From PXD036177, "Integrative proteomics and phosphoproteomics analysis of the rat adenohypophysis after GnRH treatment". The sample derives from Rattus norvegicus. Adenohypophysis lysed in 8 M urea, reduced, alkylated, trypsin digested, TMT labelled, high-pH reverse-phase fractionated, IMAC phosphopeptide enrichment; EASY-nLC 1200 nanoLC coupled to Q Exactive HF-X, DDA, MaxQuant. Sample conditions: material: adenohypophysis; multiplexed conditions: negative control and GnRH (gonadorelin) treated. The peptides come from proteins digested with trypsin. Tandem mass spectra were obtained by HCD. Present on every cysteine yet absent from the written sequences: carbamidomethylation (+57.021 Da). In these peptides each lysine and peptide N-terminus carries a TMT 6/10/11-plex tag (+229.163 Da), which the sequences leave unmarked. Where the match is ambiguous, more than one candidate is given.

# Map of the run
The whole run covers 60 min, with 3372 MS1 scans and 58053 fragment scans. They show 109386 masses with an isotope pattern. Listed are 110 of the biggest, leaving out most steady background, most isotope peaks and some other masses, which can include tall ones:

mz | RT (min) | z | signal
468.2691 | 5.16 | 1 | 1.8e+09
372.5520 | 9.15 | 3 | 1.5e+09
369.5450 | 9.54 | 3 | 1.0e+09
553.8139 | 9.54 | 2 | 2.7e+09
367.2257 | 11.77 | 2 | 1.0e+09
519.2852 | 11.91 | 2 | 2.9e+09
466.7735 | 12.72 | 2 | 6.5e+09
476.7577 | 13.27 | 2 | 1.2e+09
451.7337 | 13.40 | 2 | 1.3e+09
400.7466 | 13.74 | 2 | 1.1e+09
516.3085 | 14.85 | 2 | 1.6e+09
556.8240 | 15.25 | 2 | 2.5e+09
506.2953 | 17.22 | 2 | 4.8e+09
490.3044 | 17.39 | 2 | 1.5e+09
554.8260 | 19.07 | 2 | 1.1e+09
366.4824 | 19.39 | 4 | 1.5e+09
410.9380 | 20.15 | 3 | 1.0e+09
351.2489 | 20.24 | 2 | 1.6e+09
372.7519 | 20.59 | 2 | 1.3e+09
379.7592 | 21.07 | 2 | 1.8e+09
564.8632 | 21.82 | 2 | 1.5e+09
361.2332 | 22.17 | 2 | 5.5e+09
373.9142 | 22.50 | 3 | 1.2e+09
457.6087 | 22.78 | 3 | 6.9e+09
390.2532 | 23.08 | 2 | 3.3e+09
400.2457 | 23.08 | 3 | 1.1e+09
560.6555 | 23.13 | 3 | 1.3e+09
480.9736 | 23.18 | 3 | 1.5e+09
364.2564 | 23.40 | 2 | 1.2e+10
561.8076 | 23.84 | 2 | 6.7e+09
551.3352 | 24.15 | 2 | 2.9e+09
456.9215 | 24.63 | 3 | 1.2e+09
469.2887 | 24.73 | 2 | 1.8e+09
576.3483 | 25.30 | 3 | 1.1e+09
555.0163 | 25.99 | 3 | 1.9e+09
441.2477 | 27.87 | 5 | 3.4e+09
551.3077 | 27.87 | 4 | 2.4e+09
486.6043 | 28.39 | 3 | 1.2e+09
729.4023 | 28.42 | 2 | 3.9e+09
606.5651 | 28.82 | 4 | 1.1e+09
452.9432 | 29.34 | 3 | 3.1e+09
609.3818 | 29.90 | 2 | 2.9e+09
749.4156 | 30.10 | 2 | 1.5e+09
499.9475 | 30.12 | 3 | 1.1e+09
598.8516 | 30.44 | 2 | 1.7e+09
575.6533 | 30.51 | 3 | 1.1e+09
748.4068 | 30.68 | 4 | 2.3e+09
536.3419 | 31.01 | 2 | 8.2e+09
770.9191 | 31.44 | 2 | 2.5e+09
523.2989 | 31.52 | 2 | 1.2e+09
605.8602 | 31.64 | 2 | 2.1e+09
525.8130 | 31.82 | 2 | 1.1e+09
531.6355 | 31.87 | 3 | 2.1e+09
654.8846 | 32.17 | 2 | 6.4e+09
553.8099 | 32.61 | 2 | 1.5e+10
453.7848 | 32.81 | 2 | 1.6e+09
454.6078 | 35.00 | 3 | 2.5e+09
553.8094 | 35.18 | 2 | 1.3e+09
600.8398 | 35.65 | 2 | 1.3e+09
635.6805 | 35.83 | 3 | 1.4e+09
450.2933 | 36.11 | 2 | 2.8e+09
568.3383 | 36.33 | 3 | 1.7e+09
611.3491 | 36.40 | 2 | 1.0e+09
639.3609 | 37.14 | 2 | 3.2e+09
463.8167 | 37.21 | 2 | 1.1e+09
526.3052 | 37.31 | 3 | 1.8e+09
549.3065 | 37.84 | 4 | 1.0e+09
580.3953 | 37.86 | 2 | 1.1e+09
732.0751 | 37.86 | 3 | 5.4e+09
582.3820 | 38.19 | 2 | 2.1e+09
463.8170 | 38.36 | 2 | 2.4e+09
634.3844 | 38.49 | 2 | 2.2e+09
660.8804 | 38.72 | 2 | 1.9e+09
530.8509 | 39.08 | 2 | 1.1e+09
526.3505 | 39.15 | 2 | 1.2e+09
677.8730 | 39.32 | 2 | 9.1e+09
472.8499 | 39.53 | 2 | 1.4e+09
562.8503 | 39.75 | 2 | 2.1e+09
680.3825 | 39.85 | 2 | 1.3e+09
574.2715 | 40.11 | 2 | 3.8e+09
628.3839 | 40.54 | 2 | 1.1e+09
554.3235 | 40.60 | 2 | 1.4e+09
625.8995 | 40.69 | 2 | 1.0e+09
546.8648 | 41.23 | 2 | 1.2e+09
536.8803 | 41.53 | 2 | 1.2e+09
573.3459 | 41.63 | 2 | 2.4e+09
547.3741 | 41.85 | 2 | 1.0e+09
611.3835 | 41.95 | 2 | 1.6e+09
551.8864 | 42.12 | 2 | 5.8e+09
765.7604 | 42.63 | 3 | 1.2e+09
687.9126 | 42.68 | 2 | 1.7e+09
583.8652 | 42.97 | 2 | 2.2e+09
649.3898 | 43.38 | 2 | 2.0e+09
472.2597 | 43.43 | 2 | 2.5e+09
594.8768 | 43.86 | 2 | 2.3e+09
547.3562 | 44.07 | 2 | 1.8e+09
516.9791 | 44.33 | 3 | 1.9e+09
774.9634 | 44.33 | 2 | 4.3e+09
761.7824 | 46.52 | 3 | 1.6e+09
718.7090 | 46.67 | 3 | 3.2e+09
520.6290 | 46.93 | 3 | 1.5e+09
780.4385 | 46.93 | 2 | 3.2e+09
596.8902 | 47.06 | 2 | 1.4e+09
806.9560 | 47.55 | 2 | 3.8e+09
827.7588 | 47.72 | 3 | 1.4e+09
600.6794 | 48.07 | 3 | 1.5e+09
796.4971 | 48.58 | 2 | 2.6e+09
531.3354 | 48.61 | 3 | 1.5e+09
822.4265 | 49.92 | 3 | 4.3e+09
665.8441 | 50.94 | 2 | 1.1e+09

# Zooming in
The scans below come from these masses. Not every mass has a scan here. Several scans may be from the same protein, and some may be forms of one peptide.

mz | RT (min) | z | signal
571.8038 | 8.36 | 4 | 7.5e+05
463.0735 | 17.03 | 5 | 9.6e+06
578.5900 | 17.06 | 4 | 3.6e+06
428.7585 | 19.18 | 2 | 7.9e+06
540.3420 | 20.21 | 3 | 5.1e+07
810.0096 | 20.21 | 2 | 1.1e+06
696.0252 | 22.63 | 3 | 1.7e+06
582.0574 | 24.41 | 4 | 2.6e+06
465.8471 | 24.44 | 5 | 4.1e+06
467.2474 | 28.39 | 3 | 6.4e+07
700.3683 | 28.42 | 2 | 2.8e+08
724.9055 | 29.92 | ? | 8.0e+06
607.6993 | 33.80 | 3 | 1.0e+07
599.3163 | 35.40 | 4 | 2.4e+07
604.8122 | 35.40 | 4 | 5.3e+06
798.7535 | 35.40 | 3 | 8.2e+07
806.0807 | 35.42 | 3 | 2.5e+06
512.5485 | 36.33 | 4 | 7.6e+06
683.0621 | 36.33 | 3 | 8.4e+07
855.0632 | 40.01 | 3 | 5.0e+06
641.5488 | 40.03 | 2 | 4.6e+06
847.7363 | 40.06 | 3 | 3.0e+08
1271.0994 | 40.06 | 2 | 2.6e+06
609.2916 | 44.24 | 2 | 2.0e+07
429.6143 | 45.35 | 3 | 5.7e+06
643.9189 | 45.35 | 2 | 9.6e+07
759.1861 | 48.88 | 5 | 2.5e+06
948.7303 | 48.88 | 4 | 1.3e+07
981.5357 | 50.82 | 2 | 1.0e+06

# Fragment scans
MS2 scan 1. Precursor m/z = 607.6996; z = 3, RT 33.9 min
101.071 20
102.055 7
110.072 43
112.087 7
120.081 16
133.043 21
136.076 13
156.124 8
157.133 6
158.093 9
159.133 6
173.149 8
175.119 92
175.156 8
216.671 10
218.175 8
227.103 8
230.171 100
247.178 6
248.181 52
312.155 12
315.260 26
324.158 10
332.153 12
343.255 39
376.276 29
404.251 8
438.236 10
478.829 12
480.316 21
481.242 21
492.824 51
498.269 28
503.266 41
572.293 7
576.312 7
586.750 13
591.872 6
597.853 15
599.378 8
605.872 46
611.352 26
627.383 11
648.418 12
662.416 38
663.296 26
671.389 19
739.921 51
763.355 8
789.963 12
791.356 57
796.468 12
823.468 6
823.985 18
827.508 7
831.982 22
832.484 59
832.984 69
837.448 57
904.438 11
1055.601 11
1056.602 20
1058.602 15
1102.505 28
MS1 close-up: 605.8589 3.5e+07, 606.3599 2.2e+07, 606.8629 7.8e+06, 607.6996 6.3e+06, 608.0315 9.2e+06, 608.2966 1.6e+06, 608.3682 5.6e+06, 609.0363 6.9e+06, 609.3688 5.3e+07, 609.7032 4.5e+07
Labelled peaks: y_1+ +R at 175.119, y_4+ +PPE at 498.269, y_5+ +L at 611.352, y_7+ +PE at 837.448, y_8++ +K at 597.853, y_9++ +F at 671.389, y_10++ +H at 739.921, b_1+ +I at 343.255, b_2+ +H at 480.316, b_3+ +F at 627.383, b_4++ +K at 492.824, b_6++ +PE at 605.872, b_7++ +L at 662.416, b_10++ +PPE at 823.985, y_1-NH3+ at 158.093, y_4-NH3+ at 481.242, a_1+ at 315.260, internal PE at 227.103, internal PPE at 324.158, E immonium at 102.055, H immonium at 110.072, R-NH3 immonium at 112.087, F immonium at 120.081, tag ion at 230.171
What it could be:
1. IHFKPELPPER	99%

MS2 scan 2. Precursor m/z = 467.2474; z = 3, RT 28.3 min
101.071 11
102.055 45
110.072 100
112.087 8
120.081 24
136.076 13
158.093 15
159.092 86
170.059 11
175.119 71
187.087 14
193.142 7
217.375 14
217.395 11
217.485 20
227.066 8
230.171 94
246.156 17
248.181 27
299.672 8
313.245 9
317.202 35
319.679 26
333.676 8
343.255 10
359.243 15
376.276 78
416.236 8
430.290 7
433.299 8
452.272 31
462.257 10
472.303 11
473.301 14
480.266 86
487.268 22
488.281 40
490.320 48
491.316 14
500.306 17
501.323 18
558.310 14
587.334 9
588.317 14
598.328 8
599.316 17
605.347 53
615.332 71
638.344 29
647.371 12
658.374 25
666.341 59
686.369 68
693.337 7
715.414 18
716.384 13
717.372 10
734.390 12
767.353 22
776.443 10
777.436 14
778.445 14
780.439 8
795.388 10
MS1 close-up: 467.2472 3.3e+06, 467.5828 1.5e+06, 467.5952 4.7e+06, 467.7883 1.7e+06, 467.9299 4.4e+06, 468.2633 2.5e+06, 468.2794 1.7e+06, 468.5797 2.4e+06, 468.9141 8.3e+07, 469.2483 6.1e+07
Labelled peaks: y_1+ +K at 376.276, y_2+ +N at 490.320, y_3+ +D at 605.347, y_4+ +E at 734.390, b_1+ +S at 317.202, b_2+ +Y at 480.266, b_3+ +W at 666.341, b_4+ +E at 795.388, y_3-H2O+ at 587.334, y_3-NH3+ at 588.317, y_4-H2O+ at 716.384, b_2-H2O+ at 462.257, a_2+ at 452.272, a_3+ at 638.344, E immonium at 102.055, Y immonium at 136.076, W immonium at 159.092, tag ion at 230.171
What it could be:
1. SYWEDNK	99%
Looks chimeric with: GEAAGAVQELAR (3+, m/z 467.60): y_1+ at 175.119, y_2+ at 246.156, y_3+ at 359.243, b_2+ at 416.236, y_4+ at 488.281, b_4+ at 558.310, b_5+ at 615.332, b_6+ at 686.369, y_6+ at 715.414

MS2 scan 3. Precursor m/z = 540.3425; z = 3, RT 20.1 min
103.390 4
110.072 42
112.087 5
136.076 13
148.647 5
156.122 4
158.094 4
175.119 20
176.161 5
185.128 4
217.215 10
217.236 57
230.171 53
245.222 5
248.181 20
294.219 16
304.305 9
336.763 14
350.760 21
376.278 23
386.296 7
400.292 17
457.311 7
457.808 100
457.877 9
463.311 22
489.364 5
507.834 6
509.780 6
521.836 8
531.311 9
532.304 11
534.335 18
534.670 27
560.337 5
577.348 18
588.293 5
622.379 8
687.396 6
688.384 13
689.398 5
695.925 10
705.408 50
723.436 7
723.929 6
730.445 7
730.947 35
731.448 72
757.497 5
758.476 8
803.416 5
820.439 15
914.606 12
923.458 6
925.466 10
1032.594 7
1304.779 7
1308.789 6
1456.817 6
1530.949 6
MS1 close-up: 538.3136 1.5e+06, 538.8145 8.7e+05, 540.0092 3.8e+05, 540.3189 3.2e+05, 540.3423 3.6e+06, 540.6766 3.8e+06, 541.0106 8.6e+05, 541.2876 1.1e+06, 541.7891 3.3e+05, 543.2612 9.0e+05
Labelled peaks: y_1+ +K at 376.278, y_2+ +S at 463.311, y_3+ +N at 577.348, y_4+ +Q at 705.408, y_5+ +D at 820.439, y_7+ +IV at 1032.594, b_1++ +K at 294.219, b_2++ +I at 350.760, b_3++ +V at 400.292, b_4+ +D at 914.606, b_4++ at 457.808, b_5++ +Q at 521.836, b_7++ +NS at 622.379, y_4-H2O+ at 687.396, y_4-NH3+ at 688.384, y_5-NH3+ at 803.416, parent-H2O+++ at 534.335, parent-NH3+++ at 534.670, tag ion at 230.171
What it could be:
1. KIVDQNSK	99%

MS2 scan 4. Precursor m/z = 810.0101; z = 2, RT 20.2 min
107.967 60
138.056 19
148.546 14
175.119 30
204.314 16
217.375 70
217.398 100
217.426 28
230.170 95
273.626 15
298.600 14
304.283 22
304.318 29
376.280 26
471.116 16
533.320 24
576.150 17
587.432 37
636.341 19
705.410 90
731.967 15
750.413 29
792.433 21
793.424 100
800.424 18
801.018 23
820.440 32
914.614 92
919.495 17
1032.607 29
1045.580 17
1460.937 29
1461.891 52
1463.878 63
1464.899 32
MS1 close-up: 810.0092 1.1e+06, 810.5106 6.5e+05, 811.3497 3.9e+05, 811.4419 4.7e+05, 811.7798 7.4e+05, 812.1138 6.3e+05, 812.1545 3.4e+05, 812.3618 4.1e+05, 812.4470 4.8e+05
Same neutral mass as scan 3, in a different charge state and at about the same time. The peaks in common include that scan's b_4+, y_1+, y_4+, y_5+ and y_7+.
Labelled peaks: y_1+ +K at 376.280, y_4+ +QNS at 705.410, y_5+ +D at 820.440, y_6+ +V at 919.495, y_7+ +I at 1032.607, b_1+ +K at 587.432, b_4+ +IVD at 914.614, parent-H2O++ at 801.018, tag ion at 230.170
What it could be:
1. KIVDQNSK	98%

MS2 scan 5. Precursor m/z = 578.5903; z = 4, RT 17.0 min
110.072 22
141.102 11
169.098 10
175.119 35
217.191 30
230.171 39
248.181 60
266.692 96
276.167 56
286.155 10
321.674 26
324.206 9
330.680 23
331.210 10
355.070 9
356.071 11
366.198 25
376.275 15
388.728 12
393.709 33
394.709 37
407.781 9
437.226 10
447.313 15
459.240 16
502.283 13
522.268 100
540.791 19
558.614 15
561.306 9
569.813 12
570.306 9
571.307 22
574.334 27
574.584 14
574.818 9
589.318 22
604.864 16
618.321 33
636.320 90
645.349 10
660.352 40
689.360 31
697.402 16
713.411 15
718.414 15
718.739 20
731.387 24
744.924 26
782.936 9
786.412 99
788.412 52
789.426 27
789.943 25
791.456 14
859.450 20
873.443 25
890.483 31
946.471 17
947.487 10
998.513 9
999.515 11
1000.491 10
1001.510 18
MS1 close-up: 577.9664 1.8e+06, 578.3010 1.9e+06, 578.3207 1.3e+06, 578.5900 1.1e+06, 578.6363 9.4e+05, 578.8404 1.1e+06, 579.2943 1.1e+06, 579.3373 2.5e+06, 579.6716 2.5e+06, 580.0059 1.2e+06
Labelled peaks: y_1+ +R at 175.119, y_2++ +K at 266.692, y_3++ +D at 324.206, y_4++ +E at 388.728, b_3++ +KLN at 407.781, b_6++ +HQE at 604.864, b_11++ at 890.483, parent-NH3++++ at 574.334, H immonium at 110.072, tag ion at 230.171, parent-NH3++++ isotope at 574.584
What it could be:
1. KLNHQEVVEEDKR	99%

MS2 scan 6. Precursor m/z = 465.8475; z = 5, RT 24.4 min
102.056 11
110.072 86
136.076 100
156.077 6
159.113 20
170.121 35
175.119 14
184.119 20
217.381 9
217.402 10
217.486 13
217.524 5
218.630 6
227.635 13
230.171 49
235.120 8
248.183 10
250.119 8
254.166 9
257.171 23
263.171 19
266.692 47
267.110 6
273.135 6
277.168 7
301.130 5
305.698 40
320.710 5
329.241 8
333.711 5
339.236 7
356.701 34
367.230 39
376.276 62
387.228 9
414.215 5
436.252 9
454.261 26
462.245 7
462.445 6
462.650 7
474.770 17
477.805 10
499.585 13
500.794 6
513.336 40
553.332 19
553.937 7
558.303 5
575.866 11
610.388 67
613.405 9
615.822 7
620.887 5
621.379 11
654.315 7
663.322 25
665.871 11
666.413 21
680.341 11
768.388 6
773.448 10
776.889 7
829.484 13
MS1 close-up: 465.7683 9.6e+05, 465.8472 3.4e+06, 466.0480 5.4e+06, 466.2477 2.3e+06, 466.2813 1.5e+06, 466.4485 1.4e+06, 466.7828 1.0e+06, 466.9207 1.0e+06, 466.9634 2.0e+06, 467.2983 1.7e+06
Labelled peaks: y_1+ +K at 376.276, y_2+ +H at 513.336, y_2++ at 257.171, y_3+ +P at 610.388, y_3++ at 305.698, y_4+ +Y at 773.448, y_4++ at 387.228, y_6++ +IN at 500.794, y_7++ +D at 558.303, y_8++ +D at 615.822, y_9++ +E at 680.341, y_10+++ +H at 499.585, y_11+++ +Y at 553.937, b_1+ +H at 367.230, b_1++ at 184.119, b_2+ +S at 454.261, b_2++ at 227.635, b_3+ +V at 553.332, b_3++ at 277.168, b_4+ +I at 666.413, b_4++ at 333.711, b_5+ +Y at 829.484, b_9++ at 663.322, b_11++ +IN at 776.889, b_2-H2O+ at 436.252, b_2-H2O++ at 218.630, b_6-H2O++ at 474.770, b_9-H2O++ at 654.315, a_1+ at 339.236, parent-H2O^5 at 462.245, parent-NH3^5 at 462.445, internal PH at 235.120, internal HE at 267.110, internal YH-CO at 273.135, internal YH at 301.130, internal IYH at 414.215, E immonium at 102.056, H immonium at 110.072, Y immonium at 136.076, tag ion at 230.171, parent-NH3^5 isotope at 462.650
What it could be:
1. HSVIYHEDDINYPHK	99%

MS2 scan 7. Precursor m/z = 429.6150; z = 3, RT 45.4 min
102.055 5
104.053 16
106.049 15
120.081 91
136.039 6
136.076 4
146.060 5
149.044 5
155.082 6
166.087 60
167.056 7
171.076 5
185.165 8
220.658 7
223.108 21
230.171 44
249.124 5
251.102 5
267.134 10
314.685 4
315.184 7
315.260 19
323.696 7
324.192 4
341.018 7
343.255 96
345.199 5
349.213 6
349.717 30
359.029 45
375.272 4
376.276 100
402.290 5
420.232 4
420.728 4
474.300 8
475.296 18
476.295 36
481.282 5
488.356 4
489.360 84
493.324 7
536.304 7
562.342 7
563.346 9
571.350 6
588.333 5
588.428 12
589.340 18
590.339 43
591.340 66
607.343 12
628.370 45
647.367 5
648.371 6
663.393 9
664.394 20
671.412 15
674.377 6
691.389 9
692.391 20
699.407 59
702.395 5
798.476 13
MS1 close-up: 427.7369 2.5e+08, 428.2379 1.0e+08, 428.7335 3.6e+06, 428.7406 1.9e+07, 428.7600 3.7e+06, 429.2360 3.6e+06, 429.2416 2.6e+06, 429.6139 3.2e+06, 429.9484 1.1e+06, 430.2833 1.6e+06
Labelled peaks: y_1+ +K at 376.276, y_2+ +I at 489.360, y_3+ +V at 588.428, b_1+ +L at 343.255, b_3+ +PM at 571.350, b_4+ +G at 628.370, b_5+ +A at 699.407, b_6+ +V at 798.476, a_1+ at 315.260, a_5+ at 671.412, M immonium at 104.053, tag ion at 230.171
What it could be:
1. LPMGAVIK	99%

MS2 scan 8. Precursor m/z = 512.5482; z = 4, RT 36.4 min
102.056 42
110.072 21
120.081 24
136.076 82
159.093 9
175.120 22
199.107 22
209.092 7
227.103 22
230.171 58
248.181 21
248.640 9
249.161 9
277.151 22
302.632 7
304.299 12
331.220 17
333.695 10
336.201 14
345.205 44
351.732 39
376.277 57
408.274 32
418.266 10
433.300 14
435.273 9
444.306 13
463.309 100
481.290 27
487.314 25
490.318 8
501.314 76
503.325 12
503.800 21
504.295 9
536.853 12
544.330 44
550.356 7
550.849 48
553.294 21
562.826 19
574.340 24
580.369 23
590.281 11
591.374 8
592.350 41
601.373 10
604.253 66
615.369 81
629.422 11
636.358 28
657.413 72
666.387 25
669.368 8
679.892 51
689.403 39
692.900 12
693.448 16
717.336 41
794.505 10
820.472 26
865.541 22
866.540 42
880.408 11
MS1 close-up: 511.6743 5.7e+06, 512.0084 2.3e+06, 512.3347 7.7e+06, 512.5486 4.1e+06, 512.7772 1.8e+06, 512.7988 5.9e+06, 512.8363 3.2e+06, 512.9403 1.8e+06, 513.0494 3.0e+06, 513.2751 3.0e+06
Labelled peaks: y_1+ +K at 376.277, y_2+ +S at 463.309, y_3+ +E at 592.350, y_4+ +P at 689.403, y_4++ at 345.205, b_2++ +KD at 351.732, b_3++ +I at 408.274, b_4++ +W at 501.314, b_5++ +V at 550.849, b_6++ +E at 615.369, b_7++ +E at 679.892, y_3-H2O+ at 574.340, y_4-H2O++ at 336.201, E immonium at 102.056, W immonium at 159.093, tag ion at 230.171
What it could be:
1. KDIWVEEPESK	99%

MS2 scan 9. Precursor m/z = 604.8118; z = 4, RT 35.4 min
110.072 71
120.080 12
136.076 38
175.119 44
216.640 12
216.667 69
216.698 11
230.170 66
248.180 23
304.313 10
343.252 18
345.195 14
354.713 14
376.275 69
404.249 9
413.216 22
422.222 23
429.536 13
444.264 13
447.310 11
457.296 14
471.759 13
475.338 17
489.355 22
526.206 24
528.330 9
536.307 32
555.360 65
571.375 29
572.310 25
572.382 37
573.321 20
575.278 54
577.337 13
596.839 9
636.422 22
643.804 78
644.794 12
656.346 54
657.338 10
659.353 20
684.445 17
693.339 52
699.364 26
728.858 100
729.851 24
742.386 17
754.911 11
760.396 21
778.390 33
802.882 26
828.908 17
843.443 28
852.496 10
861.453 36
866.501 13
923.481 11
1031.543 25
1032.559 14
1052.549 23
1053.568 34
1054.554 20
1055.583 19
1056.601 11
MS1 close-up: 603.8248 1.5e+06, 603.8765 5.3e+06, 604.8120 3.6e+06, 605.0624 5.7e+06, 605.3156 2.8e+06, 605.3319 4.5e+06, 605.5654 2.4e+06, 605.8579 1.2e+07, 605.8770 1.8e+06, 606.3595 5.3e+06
Labelled peaks: y_1+ +K at 376.275, y_2+ +C at 536.307, y_3+ +Y at 699.364, y_7++ at 575.278, y_8++ +H at 643.804, y_8+++ at 429.536, y_9++ +V at 693.339, y_10++ +A at 728.858, y_11++ +V at 778.390, y_12++ +T at 828.908, b_2+ +NL at 457.296, b_4+ +DS at 659.353, b_5+ +T at 760.396, b_6+ +T at 861.453, b_8+ +VA at 1031.543, b_13++ at 802.882, b_5-H2O+ at 742.386, b_6-H2O+ at 843.443, H immonium at 110.072, Y immonium at 136.076, tag ion at 230.170
What it could be:
1. NLDSTTVAVHGEEIYCK with a sodium ion in place of a proton (+21.982 Da) (unlocalised)	90%

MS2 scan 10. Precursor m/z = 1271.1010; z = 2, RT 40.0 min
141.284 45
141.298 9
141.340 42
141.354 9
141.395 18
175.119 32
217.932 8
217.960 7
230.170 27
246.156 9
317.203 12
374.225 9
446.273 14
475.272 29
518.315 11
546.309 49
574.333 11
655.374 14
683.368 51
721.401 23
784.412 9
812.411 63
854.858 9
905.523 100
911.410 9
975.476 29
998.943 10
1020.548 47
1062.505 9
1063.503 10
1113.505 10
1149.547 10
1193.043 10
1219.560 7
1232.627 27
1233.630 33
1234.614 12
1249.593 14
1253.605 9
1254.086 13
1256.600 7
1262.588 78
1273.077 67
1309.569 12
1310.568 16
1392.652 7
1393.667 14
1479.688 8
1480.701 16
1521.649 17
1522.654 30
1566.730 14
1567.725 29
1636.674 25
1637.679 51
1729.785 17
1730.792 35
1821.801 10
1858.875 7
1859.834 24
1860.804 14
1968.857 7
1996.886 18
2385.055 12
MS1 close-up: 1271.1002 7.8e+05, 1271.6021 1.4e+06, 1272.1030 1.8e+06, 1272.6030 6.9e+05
Labelled peaks: y_1+ +R at 175.119, y_2+ +A at 246.156, y_4+ +SL at 446.273, y_5+ +Q at 574.333, y_6+ +F at 721.401, y_8+ +AI at 905.523, y_9+ +D at 1020.548, y_11+ +PD at 1232.627, y_12+ +C at 1392.652, y_13+ +S at 1479.688, y_14+ +S at 1566.730, y_15+ +Y at 1729.785, b_1+ +S at 317.203, b_2+ +G at 374.225, b_3+ +T at 475.272, b_4+ +A at 546.309, b_5+ +H at 683.368, b_6+ +E at 812.411, b_7+ +Y at 975.476, b_8+ +S at 1062.505, b_9+ +S at 1149.547, b_10+ +C at 1309.569, b_12+ +PD at 1521.649, b_13+ +D at 1636.674, a_4+ at 518.315, a_5+ at 655.374, a_6+ at 784.412, parent-NH3++ at 1262.588, tag ion at 230.170, b_8+ isotope at 1063.503, y_11+ isotope at 1233.630, b_10+ isotope at 1310.568, b_12+ isotope at 1522.654, y_15+ isotope at 1730.792
What it could be:
1. SGTAHEYSSCPDDAIFQSLAR	99%

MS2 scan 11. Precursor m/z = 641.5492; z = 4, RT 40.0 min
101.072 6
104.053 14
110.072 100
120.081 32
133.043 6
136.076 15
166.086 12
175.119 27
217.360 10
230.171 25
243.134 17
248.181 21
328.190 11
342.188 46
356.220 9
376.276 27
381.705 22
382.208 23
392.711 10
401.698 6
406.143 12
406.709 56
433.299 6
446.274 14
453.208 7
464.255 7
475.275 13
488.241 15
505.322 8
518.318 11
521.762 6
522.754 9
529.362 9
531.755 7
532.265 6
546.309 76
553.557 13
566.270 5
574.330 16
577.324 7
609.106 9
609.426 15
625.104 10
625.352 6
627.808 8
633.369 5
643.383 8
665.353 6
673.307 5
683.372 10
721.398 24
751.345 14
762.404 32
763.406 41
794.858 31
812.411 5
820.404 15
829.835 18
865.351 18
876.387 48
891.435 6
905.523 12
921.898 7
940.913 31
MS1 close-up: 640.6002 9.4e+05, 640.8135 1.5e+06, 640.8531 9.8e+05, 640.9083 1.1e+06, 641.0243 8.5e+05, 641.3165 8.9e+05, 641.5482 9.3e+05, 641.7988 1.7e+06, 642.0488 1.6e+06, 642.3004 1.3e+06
Against scan 10, the neutral mass is about 21.98 Da heavier. Recurring here: that scan's b_4+, b_5+, b_6+, y_1+, y_4+, y_5+, y_6+ and y_8+.
Labelled peaks: y_1+ +R at 175.119, y_4+ +SLA at 446.274, y_5+ +Q at 574.330, y_6+ +F at 721.398, y_8+ +AI at 905.523, y_9++ +D(+21.98) at 521.762, y_11++ +PD at 627.808, y_13++ +SC at 751.345, y_14++ +S at 794.858, y_15++ +Y at 876.387, y_16++ +E at 940.913, b_3+ +SGT at 475.275, b_4+ +A at 546.309, b_5+ +H at 683.372, b_5++ at 342.188, b_6+ +E at 812.411, b_6++ at 406.709, b_7++ +Y at 488.241, b_8++ +S at 531.755, b_13++ at 829.835, b_14++ +A at 865.351, b_15++ +I at 921.898, b_5-H2O+ at 665.353, b_8-H2O++ at 522.754, b_9-H2O++ at 566.270, a_4+ at 518.318, Q immonium at 101.072, H immonium at 110.072, F immonium at 120.081, C(cam) immonium at 133.043, Y immonium at 136.076, tag ion at 230.171
What it could be:
1. SGTAHEYSSCPDDAIFQSLAR + a sodium ion in place of a proton (+21.982 Da) (site open)	90%

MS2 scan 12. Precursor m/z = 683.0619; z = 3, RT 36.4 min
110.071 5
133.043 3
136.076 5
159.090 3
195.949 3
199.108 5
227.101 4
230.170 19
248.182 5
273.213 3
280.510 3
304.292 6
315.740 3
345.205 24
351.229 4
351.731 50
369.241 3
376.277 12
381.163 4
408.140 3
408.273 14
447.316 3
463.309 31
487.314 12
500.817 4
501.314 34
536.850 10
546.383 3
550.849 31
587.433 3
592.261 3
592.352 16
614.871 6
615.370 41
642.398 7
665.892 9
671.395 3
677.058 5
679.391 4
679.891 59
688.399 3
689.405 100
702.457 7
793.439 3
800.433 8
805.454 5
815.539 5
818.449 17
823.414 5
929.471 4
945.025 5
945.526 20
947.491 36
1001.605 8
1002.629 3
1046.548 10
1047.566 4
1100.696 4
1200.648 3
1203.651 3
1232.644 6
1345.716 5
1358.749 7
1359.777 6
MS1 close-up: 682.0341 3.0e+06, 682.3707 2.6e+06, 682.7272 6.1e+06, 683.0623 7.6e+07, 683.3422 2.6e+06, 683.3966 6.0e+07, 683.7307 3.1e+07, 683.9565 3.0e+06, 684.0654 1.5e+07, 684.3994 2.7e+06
Same neutral mass as scan 8, in a different charge state and at about the same time. Recurring here: that scan's b_5++, b_6++, b_7++, y_1+, y_2+, y_3+, y_4+ and y_4++.
Labelled peaks: y_1+ +K at 376.277, y_2+ +S at 463.309, y_3+ +E at 592.352, y_4+ +P at 689.405, y_4++ at 345.205, y_5+ +E at 818.449, y_6+ +E at 947.491, y_7+ +V at 1046.548, y_8+ +W at 1232.644, y_9+ +I at 1345.716, b_1+ +K at 587.433, b_2+ +D at 702.457, b_2++ at 351.731, b_3+ +I at 815.539, b_3++ at 408.273, b_4++ +W at 501.314, b_5+ +V at 1100.696, b_5++ at 550.849, b_6++ +E at 615.370, b_7++ +E at 679.891, y_4-H2O+ at 671.395, y_5-H2O+ at 800.433, y_6-H2O+ at 929.471, parent-H2O+++ at 677.058, internal EP-CO at 199.108, internal EP at 227.101, W immonium at 159.090, tag ion at 230.170
What it could be:
1. KDIWVEEPESK	99%

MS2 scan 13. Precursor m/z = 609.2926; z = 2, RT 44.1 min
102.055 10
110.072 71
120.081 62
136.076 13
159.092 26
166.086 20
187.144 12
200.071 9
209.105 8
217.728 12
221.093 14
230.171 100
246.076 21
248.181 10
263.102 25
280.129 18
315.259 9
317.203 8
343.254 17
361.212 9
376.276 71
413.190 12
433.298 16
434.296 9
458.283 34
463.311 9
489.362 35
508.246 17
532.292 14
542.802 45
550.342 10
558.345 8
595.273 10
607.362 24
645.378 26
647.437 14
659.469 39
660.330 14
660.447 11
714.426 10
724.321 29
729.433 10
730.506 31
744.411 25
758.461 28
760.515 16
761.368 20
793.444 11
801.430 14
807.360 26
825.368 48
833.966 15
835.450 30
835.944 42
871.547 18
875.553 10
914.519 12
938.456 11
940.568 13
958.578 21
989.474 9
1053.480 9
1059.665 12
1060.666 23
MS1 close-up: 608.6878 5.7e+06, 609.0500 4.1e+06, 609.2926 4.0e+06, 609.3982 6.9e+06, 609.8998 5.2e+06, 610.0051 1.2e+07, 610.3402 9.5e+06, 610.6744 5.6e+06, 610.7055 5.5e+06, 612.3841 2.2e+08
Labelled peaks: y_1+ +F at 166.086, y_2+ +N at 280.129, b_1+ +M at 361.212, b_2+ +M(+15.99) at 508.246, b_3+ +S at 595.273, b_4+ +E at 724.321, b_5+ +T at 825.368, b_6+ +L at 938.456, y_2-NH3+ at 263.102, b_5-CH4SO+ at 761.368, b_5-H2O+ at 807.360, E immonium at 102.055, F immonium at 120.081, tag ion at 230.171
What it could be:
1. MM(+15.99)SETLNF	95%
2. M(+15.99)MSETLNF	5%
Looks chimeric with: TSNLLLSHAGILK (3+, m/z 609.05): y_1+ at 376.276, y_2+ at 489.362, b_3+ at 532.292, b_4+ at 645.378, y_4+ at 659.469, y_5+ at 730.506, b_5+ at 758.461, b_6+ at 871.547, b_7+ at 958.578

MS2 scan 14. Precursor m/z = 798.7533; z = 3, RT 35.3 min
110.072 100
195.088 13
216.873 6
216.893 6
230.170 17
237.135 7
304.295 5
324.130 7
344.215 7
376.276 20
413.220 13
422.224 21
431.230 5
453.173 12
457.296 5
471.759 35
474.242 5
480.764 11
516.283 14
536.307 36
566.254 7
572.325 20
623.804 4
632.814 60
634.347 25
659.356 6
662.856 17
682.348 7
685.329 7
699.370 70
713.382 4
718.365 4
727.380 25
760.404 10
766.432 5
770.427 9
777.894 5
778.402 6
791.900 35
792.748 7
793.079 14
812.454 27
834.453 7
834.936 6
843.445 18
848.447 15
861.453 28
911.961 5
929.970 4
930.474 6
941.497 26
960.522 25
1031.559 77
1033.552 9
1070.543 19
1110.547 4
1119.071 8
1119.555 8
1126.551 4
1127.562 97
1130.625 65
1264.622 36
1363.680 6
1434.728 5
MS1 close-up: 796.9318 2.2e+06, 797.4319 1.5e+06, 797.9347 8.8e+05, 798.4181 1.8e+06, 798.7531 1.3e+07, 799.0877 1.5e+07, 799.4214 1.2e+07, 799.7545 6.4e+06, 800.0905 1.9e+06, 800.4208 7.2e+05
Compared with scan 9, the neutral mass is about 21.98 Da lighter. Recurring here: scan 9's b_2+, b_4+, b_5+, b_6+, b_8+, y_1+, y_2+ and y_3+. Moved by the same mass, divided by the ion's charge: that scan's b_13++ to 791.900, y_8++ to 632.814, y_9++ to 682.348.
Labelled peaks: y_1+ +K at 376.276, y_2+ +C at 536.307, y_3+ +Y at 699.370, y_4+ +I at 812.454, y_5+ +E at 941.497, y_6+ +E at 1070.543, y_7+ +G at 1127.562, y_8+ +H at 1264.622, y_8++ at 632.814, y_9+ +V at 1363.680, y_9++ at 682.348, y_10+ +A at 1434.728, y_14++ at 911.961, b_1+ +N at 344.215, b_2+ +L at 457.296, b_3+ +D at 572.325, b_4+ +S at 659.356, b_5+ +T at 760.404, b_6+ +T at 861.453, b_7+ +V at 960.522, b_8+ +A at 1031.559, b_9+ +V at 1130.625, b_10++ +H at 634.347, b_11++ +G at 662.856, b_12++ +E at 727.380, b_13++ +E at 791.900, b_14++ +I at 848.447, b_15++ +Y at 929.970, y_8-H2O++ at 623.804, b_6-H2O+ at 843.445, parent-H2O+++ at 792.748, parent-NH3+++ at 793.079, internal HG at 195.088, internal VH at 237.135, internal HGE at 324.130, internal HGEE at 453.173, H immonium at 110.072, tag ion at 230.170, b_15++ isotope at 930.474
What it could be:
1. NLDSTTVAVHGEEIYCK	99%

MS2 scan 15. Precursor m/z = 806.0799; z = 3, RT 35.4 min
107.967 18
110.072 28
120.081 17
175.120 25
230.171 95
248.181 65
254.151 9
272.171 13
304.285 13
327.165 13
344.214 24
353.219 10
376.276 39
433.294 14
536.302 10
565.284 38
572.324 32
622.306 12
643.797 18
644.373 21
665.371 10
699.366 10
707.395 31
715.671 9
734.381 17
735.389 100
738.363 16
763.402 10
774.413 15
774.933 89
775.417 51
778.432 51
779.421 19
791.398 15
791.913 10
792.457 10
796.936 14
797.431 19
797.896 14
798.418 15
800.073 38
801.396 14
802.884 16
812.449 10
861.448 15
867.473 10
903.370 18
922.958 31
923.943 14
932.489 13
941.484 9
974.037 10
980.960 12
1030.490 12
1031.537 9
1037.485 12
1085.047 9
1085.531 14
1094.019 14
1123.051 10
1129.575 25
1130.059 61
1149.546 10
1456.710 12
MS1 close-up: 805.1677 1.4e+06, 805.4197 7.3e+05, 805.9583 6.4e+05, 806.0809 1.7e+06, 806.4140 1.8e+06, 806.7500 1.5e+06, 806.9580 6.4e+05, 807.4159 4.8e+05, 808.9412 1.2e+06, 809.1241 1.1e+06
Same neutral mass as scan 9, in a different charge state and at about the same time. A modification may sit on another residue here, which would move the fragments between the two sites. Shared peaks include that scan's b_6+, b_8+, b_13++, y_1+, y_2+, y_3+ and y_8++.
Labelled peaks: y_1+ +K at 376.276, y_2+ +C at 536.302, y_3+ +Y at 699.366, y_4+ +I at 812.449, y_5+ +E at 941.484, y_7+ +GE(+21.98) at 1149.546, y_8++ +H at 643.797, y_10+ +AV at 1456.710, y_14++ at 922.958, b_1+ +N at 344.214, b_3+ +LD at 572.324, b_6+ +STT at 861.448, b_8+ +VA at 1031.537, b_12++ at 738.363, b_13++ +E at 802.884, parent-H2O+++ at 800.073, H immonium at 110.072, tag ion at 230.171
What it could be:
1. NLDSTTVAVHGEEIYCK with a sodium ion in place of a proton (+21.982 Da); the site is not settled	90%

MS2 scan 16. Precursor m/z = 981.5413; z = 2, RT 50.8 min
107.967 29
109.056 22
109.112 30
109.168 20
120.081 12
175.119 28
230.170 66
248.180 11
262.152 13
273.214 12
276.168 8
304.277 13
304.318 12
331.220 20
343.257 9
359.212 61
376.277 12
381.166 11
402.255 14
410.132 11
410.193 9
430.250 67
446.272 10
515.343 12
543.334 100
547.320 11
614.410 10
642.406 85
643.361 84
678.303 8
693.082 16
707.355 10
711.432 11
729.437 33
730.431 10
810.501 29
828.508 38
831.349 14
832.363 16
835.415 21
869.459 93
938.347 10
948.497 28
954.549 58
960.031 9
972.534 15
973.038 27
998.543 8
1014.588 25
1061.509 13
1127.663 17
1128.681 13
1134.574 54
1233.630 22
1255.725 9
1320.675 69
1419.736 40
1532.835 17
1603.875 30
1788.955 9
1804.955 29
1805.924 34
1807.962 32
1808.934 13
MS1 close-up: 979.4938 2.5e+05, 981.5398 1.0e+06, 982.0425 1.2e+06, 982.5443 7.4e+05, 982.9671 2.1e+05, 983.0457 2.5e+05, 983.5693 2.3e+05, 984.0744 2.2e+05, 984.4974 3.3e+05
Labelled peaks: y_1+ +R at 175.119, y_2+ +S at 262.152, y_4+ +AI at 446.272, y_5+ +T at 547.320, y_6+ +C at 707.355, y_7+ +Q at 835.415, y_8+ +L at 948.497, y_9+ +W at 1134.574, y_10+ +V at 1233.630, y_11+ +S at 1320.675, y_12+ +V at 1419.736, y_13+ +L at 1532.835, y_14+ +A at 1603.875, b_1+ +E at 359.212, b_2+ +A at 430.250, b_3+ +L at 543.334, b_4+ +V at 642.406, b_5+ +S at 729.437, b_6+ +V at 828.508, b_7+ +W at 1014.588, b_8+ +L at 1127.663, b_9+ +Q at 1255.725, b_5-H2O+ at 711.432, b_6-H2O+ at 810.501, a_1+ at 331.220, a_2+ at 402.255, a_3+ at 515.343, a_4+ at 614.410, parent-H2O++ at 972.534, parent-NH3++ at 973.038, tag ion at 230.170
What it could be:
1. EALVSVWLQCTAISR	99%

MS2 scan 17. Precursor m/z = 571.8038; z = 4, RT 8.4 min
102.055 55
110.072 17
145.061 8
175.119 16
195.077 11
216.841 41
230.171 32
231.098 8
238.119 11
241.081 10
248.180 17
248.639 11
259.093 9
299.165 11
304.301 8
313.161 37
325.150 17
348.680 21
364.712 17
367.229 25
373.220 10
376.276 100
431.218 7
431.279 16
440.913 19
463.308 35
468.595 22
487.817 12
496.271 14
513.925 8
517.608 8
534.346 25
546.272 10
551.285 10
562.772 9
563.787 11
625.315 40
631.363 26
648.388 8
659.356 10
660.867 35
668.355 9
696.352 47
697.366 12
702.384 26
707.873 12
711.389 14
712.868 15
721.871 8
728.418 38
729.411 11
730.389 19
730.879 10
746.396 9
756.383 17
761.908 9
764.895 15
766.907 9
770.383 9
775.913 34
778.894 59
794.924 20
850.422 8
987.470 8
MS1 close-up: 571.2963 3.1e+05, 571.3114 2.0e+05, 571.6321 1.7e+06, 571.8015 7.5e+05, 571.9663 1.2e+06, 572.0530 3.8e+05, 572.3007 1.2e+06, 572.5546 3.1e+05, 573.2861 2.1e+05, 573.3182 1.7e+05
Labelled peaks: no assignments
What it could be: not identified

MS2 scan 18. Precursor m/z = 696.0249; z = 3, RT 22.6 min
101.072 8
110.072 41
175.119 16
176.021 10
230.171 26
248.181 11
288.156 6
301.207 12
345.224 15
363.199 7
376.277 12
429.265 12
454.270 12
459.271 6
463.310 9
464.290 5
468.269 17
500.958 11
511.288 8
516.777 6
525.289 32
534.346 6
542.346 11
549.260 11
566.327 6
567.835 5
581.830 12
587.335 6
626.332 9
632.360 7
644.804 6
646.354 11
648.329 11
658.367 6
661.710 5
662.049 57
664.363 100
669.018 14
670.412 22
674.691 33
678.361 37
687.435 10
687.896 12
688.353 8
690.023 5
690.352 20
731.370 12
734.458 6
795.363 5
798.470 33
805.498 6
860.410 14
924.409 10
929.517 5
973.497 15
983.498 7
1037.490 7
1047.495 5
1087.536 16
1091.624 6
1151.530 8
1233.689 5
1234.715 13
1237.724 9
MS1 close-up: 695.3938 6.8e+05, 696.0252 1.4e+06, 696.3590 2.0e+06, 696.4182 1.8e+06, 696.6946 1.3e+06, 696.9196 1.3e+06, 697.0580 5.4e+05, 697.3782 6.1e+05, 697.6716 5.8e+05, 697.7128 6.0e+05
Labelled peaks: y_1+ +R at 175.119, y_3+ +ST at 363.199, y_5+ +GE at 549.260, y_6+ +V at 648.329, y_7+ +M(+15.99) at 795.363, y_8+ +E at 924.409, y_9+ +L at 1037.490, y_10+ +N at 1151.530, y_11++ +H at 644.804, b_1+ +A at 301.207, b_2+ +Q at 429.265, b_3+ +L at 542.346, b_4+ +Q at 670.412, b_5+ +Q at 798.470, b_6++ +H at 468.269, b_7++ +N at 525.289, b_8++ +L at 581.830, b_9++ +E at 646.354, y_7-CH4SO+ at 731.370, y_8-CH4SO+ at 860.410, y_9-CH4SO+ at 973.497, y_10-CH4SO+ at 1087.536, b_7-NH3++ at 516.777, parent-CH4SO+++ at 674.691, parent-H2O+++ at 690.023, parent-NH3+++ at 690.352, Q immonium at 101.072, H immonium at 110.072, tag ion at 230.171
What it could be:
1. AQLQQHNLEM(+15.99)VGESTR	99%
Looks chimeric with: ASAQASLASK (2+, m/z 696.42): y_1+ at 376.277, y_2+ at 463.310, y_3+ at 534.346, b_4+ at 587.335, y_5+ at 734.458, y_6+ at 805.498, y_9+ at 1091.624

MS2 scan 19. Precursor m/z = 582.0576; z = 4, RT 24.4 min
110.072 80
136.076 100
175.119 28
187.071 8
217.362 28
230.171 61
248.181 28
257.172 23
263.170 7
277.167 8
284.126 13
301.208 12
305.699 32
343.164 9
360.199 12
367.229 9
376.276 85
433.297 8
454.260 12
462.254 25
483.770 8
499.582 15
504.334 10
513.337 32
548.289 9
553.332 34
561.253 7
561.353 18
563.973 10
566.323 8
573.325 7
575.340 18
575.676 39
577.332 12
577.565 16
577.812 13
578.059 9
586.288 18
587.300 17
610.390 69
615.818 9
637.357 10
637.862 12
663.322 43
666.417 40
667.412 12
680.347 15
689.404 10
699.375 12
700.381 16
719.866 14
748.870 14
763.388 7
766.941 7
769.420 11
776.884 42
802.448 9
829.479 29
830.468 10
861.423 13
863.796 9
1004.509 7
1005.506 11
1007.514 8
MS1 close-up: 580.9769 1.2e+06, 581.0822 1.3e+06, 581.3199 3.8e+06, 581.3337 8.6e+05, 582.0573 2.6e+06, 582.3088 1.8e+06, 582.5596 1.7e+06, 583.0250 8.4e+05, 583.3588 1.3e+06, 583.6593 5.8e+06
The same neutral mass as scan 6, at another charge and at about the same time. The peaks in common include that scan's y_1+, y_2+, y_2++, y_3+, y_3++, y_8++, y_9++ and y_10+++.
Labelled peaks: y_1+ +K at 376.276, y_2+ +H at 513.337, y_2++ at 257.172, y_3+ +P at 610.390, y_3++ at 305.699, y_8++ at 615.818, y_9++ +E at 680.347, y_10++ +H at 748.870, y_10+++ at 499.582, b_1+ +H at 367.229, b_2+ +S at 454.260, b_3+ +V at 553.332, b_3++ at 277.167, b_4+ +I at 666.417, b_5+ +Y at 829.479, b_6++ +H at 483.770, b_7++ +E at 548.289, b_9++ +DD at 663.322, b_10++ +I at 719.866, b_11++ +N at 776.884, parent-H2O++++ at 577.565, internal DIN at 343.164, H immonium at 110.072, Y immonium at 136.076, tag ion at 230.171, parent-H2O++++ isotope at 577.812, parent-H2O++++ 2nd isotope at 578.059
What it could be:
1. HSVIYHEDDINYPHK	99%

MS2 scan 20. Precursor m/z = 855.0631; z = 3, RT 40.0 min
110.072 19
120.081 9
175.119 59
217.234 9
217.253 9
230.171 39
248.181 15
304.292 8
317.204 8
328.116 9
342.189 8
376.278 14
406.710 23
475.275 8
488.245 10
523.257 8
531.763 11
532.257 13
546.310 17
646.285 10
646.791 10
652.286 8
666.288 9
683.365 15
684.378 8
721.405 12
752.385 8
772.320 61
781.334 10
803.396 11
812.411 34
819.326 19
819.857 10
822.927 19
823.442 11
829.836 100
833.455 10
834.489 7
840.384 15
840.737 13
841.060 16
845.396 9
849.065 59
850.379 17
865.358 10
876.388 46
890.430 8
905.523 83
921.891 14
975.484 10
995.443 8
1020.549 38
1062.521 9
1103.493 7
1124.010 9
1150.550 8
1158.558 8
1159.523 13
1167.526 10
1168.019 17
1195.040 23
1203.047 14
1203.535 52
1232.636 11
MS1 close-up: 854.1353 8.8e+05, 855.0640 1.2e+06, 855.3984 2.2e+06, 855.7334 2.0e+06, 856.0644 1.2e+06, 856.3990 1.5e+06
Labelled peaks: no assignments
What it could be: unknown

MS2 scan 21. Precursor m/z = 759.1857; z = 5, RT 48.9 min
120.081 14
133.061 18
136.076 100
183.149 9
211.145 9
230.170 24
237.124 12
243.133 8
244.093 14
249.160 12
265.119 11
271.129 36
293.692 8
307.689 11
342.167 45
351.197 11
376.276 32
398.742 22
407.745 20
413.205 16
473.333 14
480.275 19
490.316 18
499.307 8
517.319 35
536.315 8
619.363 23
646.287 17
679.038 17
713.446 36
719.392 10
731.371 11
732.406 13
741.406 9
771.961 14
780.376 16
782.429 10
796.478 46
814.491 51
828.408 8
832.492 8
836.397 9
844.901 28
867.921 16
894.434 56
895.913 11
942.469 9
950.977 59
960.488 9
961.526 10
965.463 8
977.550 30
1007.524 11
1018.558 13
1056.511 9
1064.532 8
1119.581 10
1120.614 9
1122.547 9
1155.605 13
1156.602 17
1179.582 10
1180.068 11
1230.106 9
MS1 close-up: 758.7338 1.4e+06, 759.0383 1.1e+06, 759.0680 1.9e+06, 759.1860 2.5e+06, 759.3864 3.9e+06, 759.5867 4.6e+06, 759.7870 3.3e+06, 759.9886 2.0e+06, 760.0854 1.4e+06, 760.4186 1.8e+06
Labelled peaks: y_1+ +K at 376.276, y_2+ +C at 536.315, y_4+ +YE at 828.408, y_5+ +H at 965.463, y_10++ at 780.376, y_11++ +E at 844.901, y_12++ +V at 894.434, y_13++ +I at 950.977, y_14++ +I at 1007.524, y_15++ +N at 1064.532, y_17++ +DD at 1179.582, y_18++ +T at 1230.106, b_3+ +LSS at 517.319, b_5+ +PV at 713.446, b_6+ +T at 814.491, b_7+ +Y at 977.550, y_11-NH3++ at 836.397, y_13-NH3++ at 942.469, b_3-H2O+ at 499.307, b_6-H2O+ at 796.478, internal TY-CO at 237.124, internal DQ at 244.093, internal TY at 265.119, Y immonium at 136.076, tag ion at 230.170
What it could be:
1. LSSPVTYIDQTDDNIIVETLNHEHYECK	99%

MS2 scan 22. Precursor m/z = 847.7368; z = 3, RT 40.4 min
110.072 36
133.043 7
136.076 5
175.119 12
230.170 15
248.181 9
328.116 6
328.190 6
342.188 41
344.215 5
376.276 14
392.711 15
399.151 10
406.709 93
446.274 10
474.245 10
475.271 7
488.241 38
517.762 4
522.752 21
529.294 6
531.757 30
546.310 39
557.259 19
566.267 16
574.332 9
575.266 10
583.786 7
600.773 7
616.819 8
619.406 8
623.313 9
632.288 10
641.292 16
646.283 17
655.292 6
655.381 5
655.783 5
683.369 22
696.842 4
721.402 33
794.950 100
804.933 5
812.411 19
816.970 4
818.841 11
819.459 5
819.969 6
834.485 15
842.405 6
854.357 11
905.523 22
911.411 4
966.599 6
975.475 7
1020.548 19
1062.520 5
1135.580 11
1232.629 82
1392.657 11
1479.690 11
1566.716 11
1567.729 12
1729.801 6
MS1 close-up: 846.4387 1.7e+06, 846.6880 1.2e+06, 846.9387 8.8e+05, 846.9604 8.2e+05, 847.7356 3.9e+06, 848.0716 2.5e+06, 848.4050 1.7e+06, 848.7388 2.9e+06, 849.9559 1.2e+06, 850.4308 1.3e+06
The same neutral mass as scan 10, at another charge and at about the same time. The peaks in common include scan 10's y_6+, y_8+, y_9+, y_11+, y_12+, y_13+, y_14+ and y_15+.
Labelled peaks: y_1+ +R at 175.119, y_4+ +SLA at 446.274, y_5+ +Q at 574.332, y_6+ +F at 721.402, y_7+ +I at 834.485, y_8+ +A at 905.523, y_9+ +D at 1020.548, y_10+ +D at 1135.580, y_11+ +P at 1232.629, y_11++ at 616.819, y_12+ +C at 1392.657, y_13+ +S at 1479.690, y_14+ +S at 1566.716, y_15+ +Y at 1729.801, b_3+ +SGT at 475.271, b_4+ +A at 546.310, b_5+ +H at 683.369, b_5++ at 342.188, b_6+ +E at 812.411, b_6++ at 406.709, b_7+ +Y at 975.475, b_7++ at 488.241, b_8++ +S at 531.757, b_10++ +SC at 655.292, b_13++ +PDD at 818.841, b_14++ +A at 854.357, b_8-H2O++ at 522.752, b_9-H2O++ at 566.267, b_10-H2O++ at 646.283, internal PDD at 328.116, internal PDDA at 399.151, H immonium at 110.072, C(cam) immonium at 133.043, Y immonium at 136.076, tag ion at 230.170, y_14+ isotope at 1567.729
What it could be:
1. SGTAHEYSSCPDDAIFQSLAR	99%

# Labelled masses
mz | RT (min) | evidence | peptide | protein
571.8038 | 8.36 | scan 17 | no label | -
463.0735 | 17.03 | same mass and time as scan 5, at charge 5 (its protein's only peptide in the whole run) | KLNHQEVVEEDKR | Syf2 (rests on one peptide)
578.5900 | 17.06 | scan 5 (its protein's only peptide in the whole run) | KLNHQEVVEEDKR | Syf2 (rests on one peptide)
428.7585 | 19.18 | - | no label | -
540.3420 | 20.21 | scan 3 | KIVDQNSK | Cpe
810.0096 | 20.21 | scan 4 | KIVDQNSK | Cpe
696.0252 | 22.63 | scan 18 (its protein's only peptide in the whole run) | AQLQQHNLEM(+15.99)VGESTR | Usf2 (rests on one peptide)
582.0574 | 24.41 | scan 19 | HSVIYHEDDINYPHK | Adam10
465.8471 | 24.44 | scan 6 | HSVIYHEDDINYPHK | Adam10
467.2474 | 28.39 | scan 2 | SYWEDNK | Cpe
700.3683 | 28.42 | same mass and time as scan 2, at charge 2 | SYWEDNK | Cpe
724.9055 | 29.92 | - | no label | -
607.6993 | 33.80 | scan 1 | IHFKPELPPER | Maoa
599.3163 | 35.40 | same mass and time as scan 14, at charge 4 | NLDSTTVAVHGEEIYCK | Csrp1
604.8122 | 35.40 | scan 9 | NLDSTTVAVHGEEIYCK plus a sodium ion in place of a proton (+21.982 Da), site not determined | Csrp1
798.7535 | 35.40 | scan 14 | NLDSTTVAVHGEEIYCK | Csrp1
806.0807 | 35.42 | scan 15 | NLDSTTVAVHGEEIYCK with a sodium ion in place of a proton (+21.982 Da); the site is not settled | Csrp1
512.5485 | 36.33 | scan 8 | KDIWVEEPESK | Maoa
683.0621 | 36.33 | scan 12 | KDIWVEEPESK | Maoa
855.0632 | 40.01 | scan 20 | no label | -
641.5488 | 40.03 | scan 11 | SGTAHEYSSCPDDAIFQSLAR and a sodium ion in place of a proton (+21.982 Da), position not fixed by the fragments | Cpe
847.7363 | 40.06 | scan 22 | SGTAHEYSSCPDDAIFQSLAR | Cpe
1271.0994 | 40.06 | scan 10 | SGTAHEYSSCPDDAIFQSLAR | Cpe
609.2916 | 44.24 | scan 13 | MM(+15.99)SETLNF (site uncertain) | Cpe
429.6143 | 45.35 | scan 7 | LPMGAVIK | Maoa
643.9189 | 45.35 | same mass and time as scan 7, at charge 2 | LPMGAVIK | Maoa
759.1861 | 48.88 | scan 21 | LSSPVTYIDQTDDNIIVETLNHEHYECK | Maoa
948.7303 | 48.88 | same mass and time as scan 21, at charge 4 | LSSPVTYIDQTDDNIIVETLNHEHYECK | Maoa
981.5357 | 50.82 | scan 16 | EALVSVWLQCTAISR | Cpe

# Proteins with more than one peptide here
- Scans 1, 7, 8, 12 and 21: 4 peptides of Amine oxidase [flavin-containing] A (Maoa, P21396). These scans cover residues 240-267, 281-291, 298-305 and 469-479 of its 526 residues.
- Scans 2, 3, 4, 10, 11, 13, 16 and 22: 5 peptides of Carboxypeptidase E (Cpe, P15087). These scans cover residues 61-75, 217-224, 263-283, 356-362 and 469-476 of its 476 residues.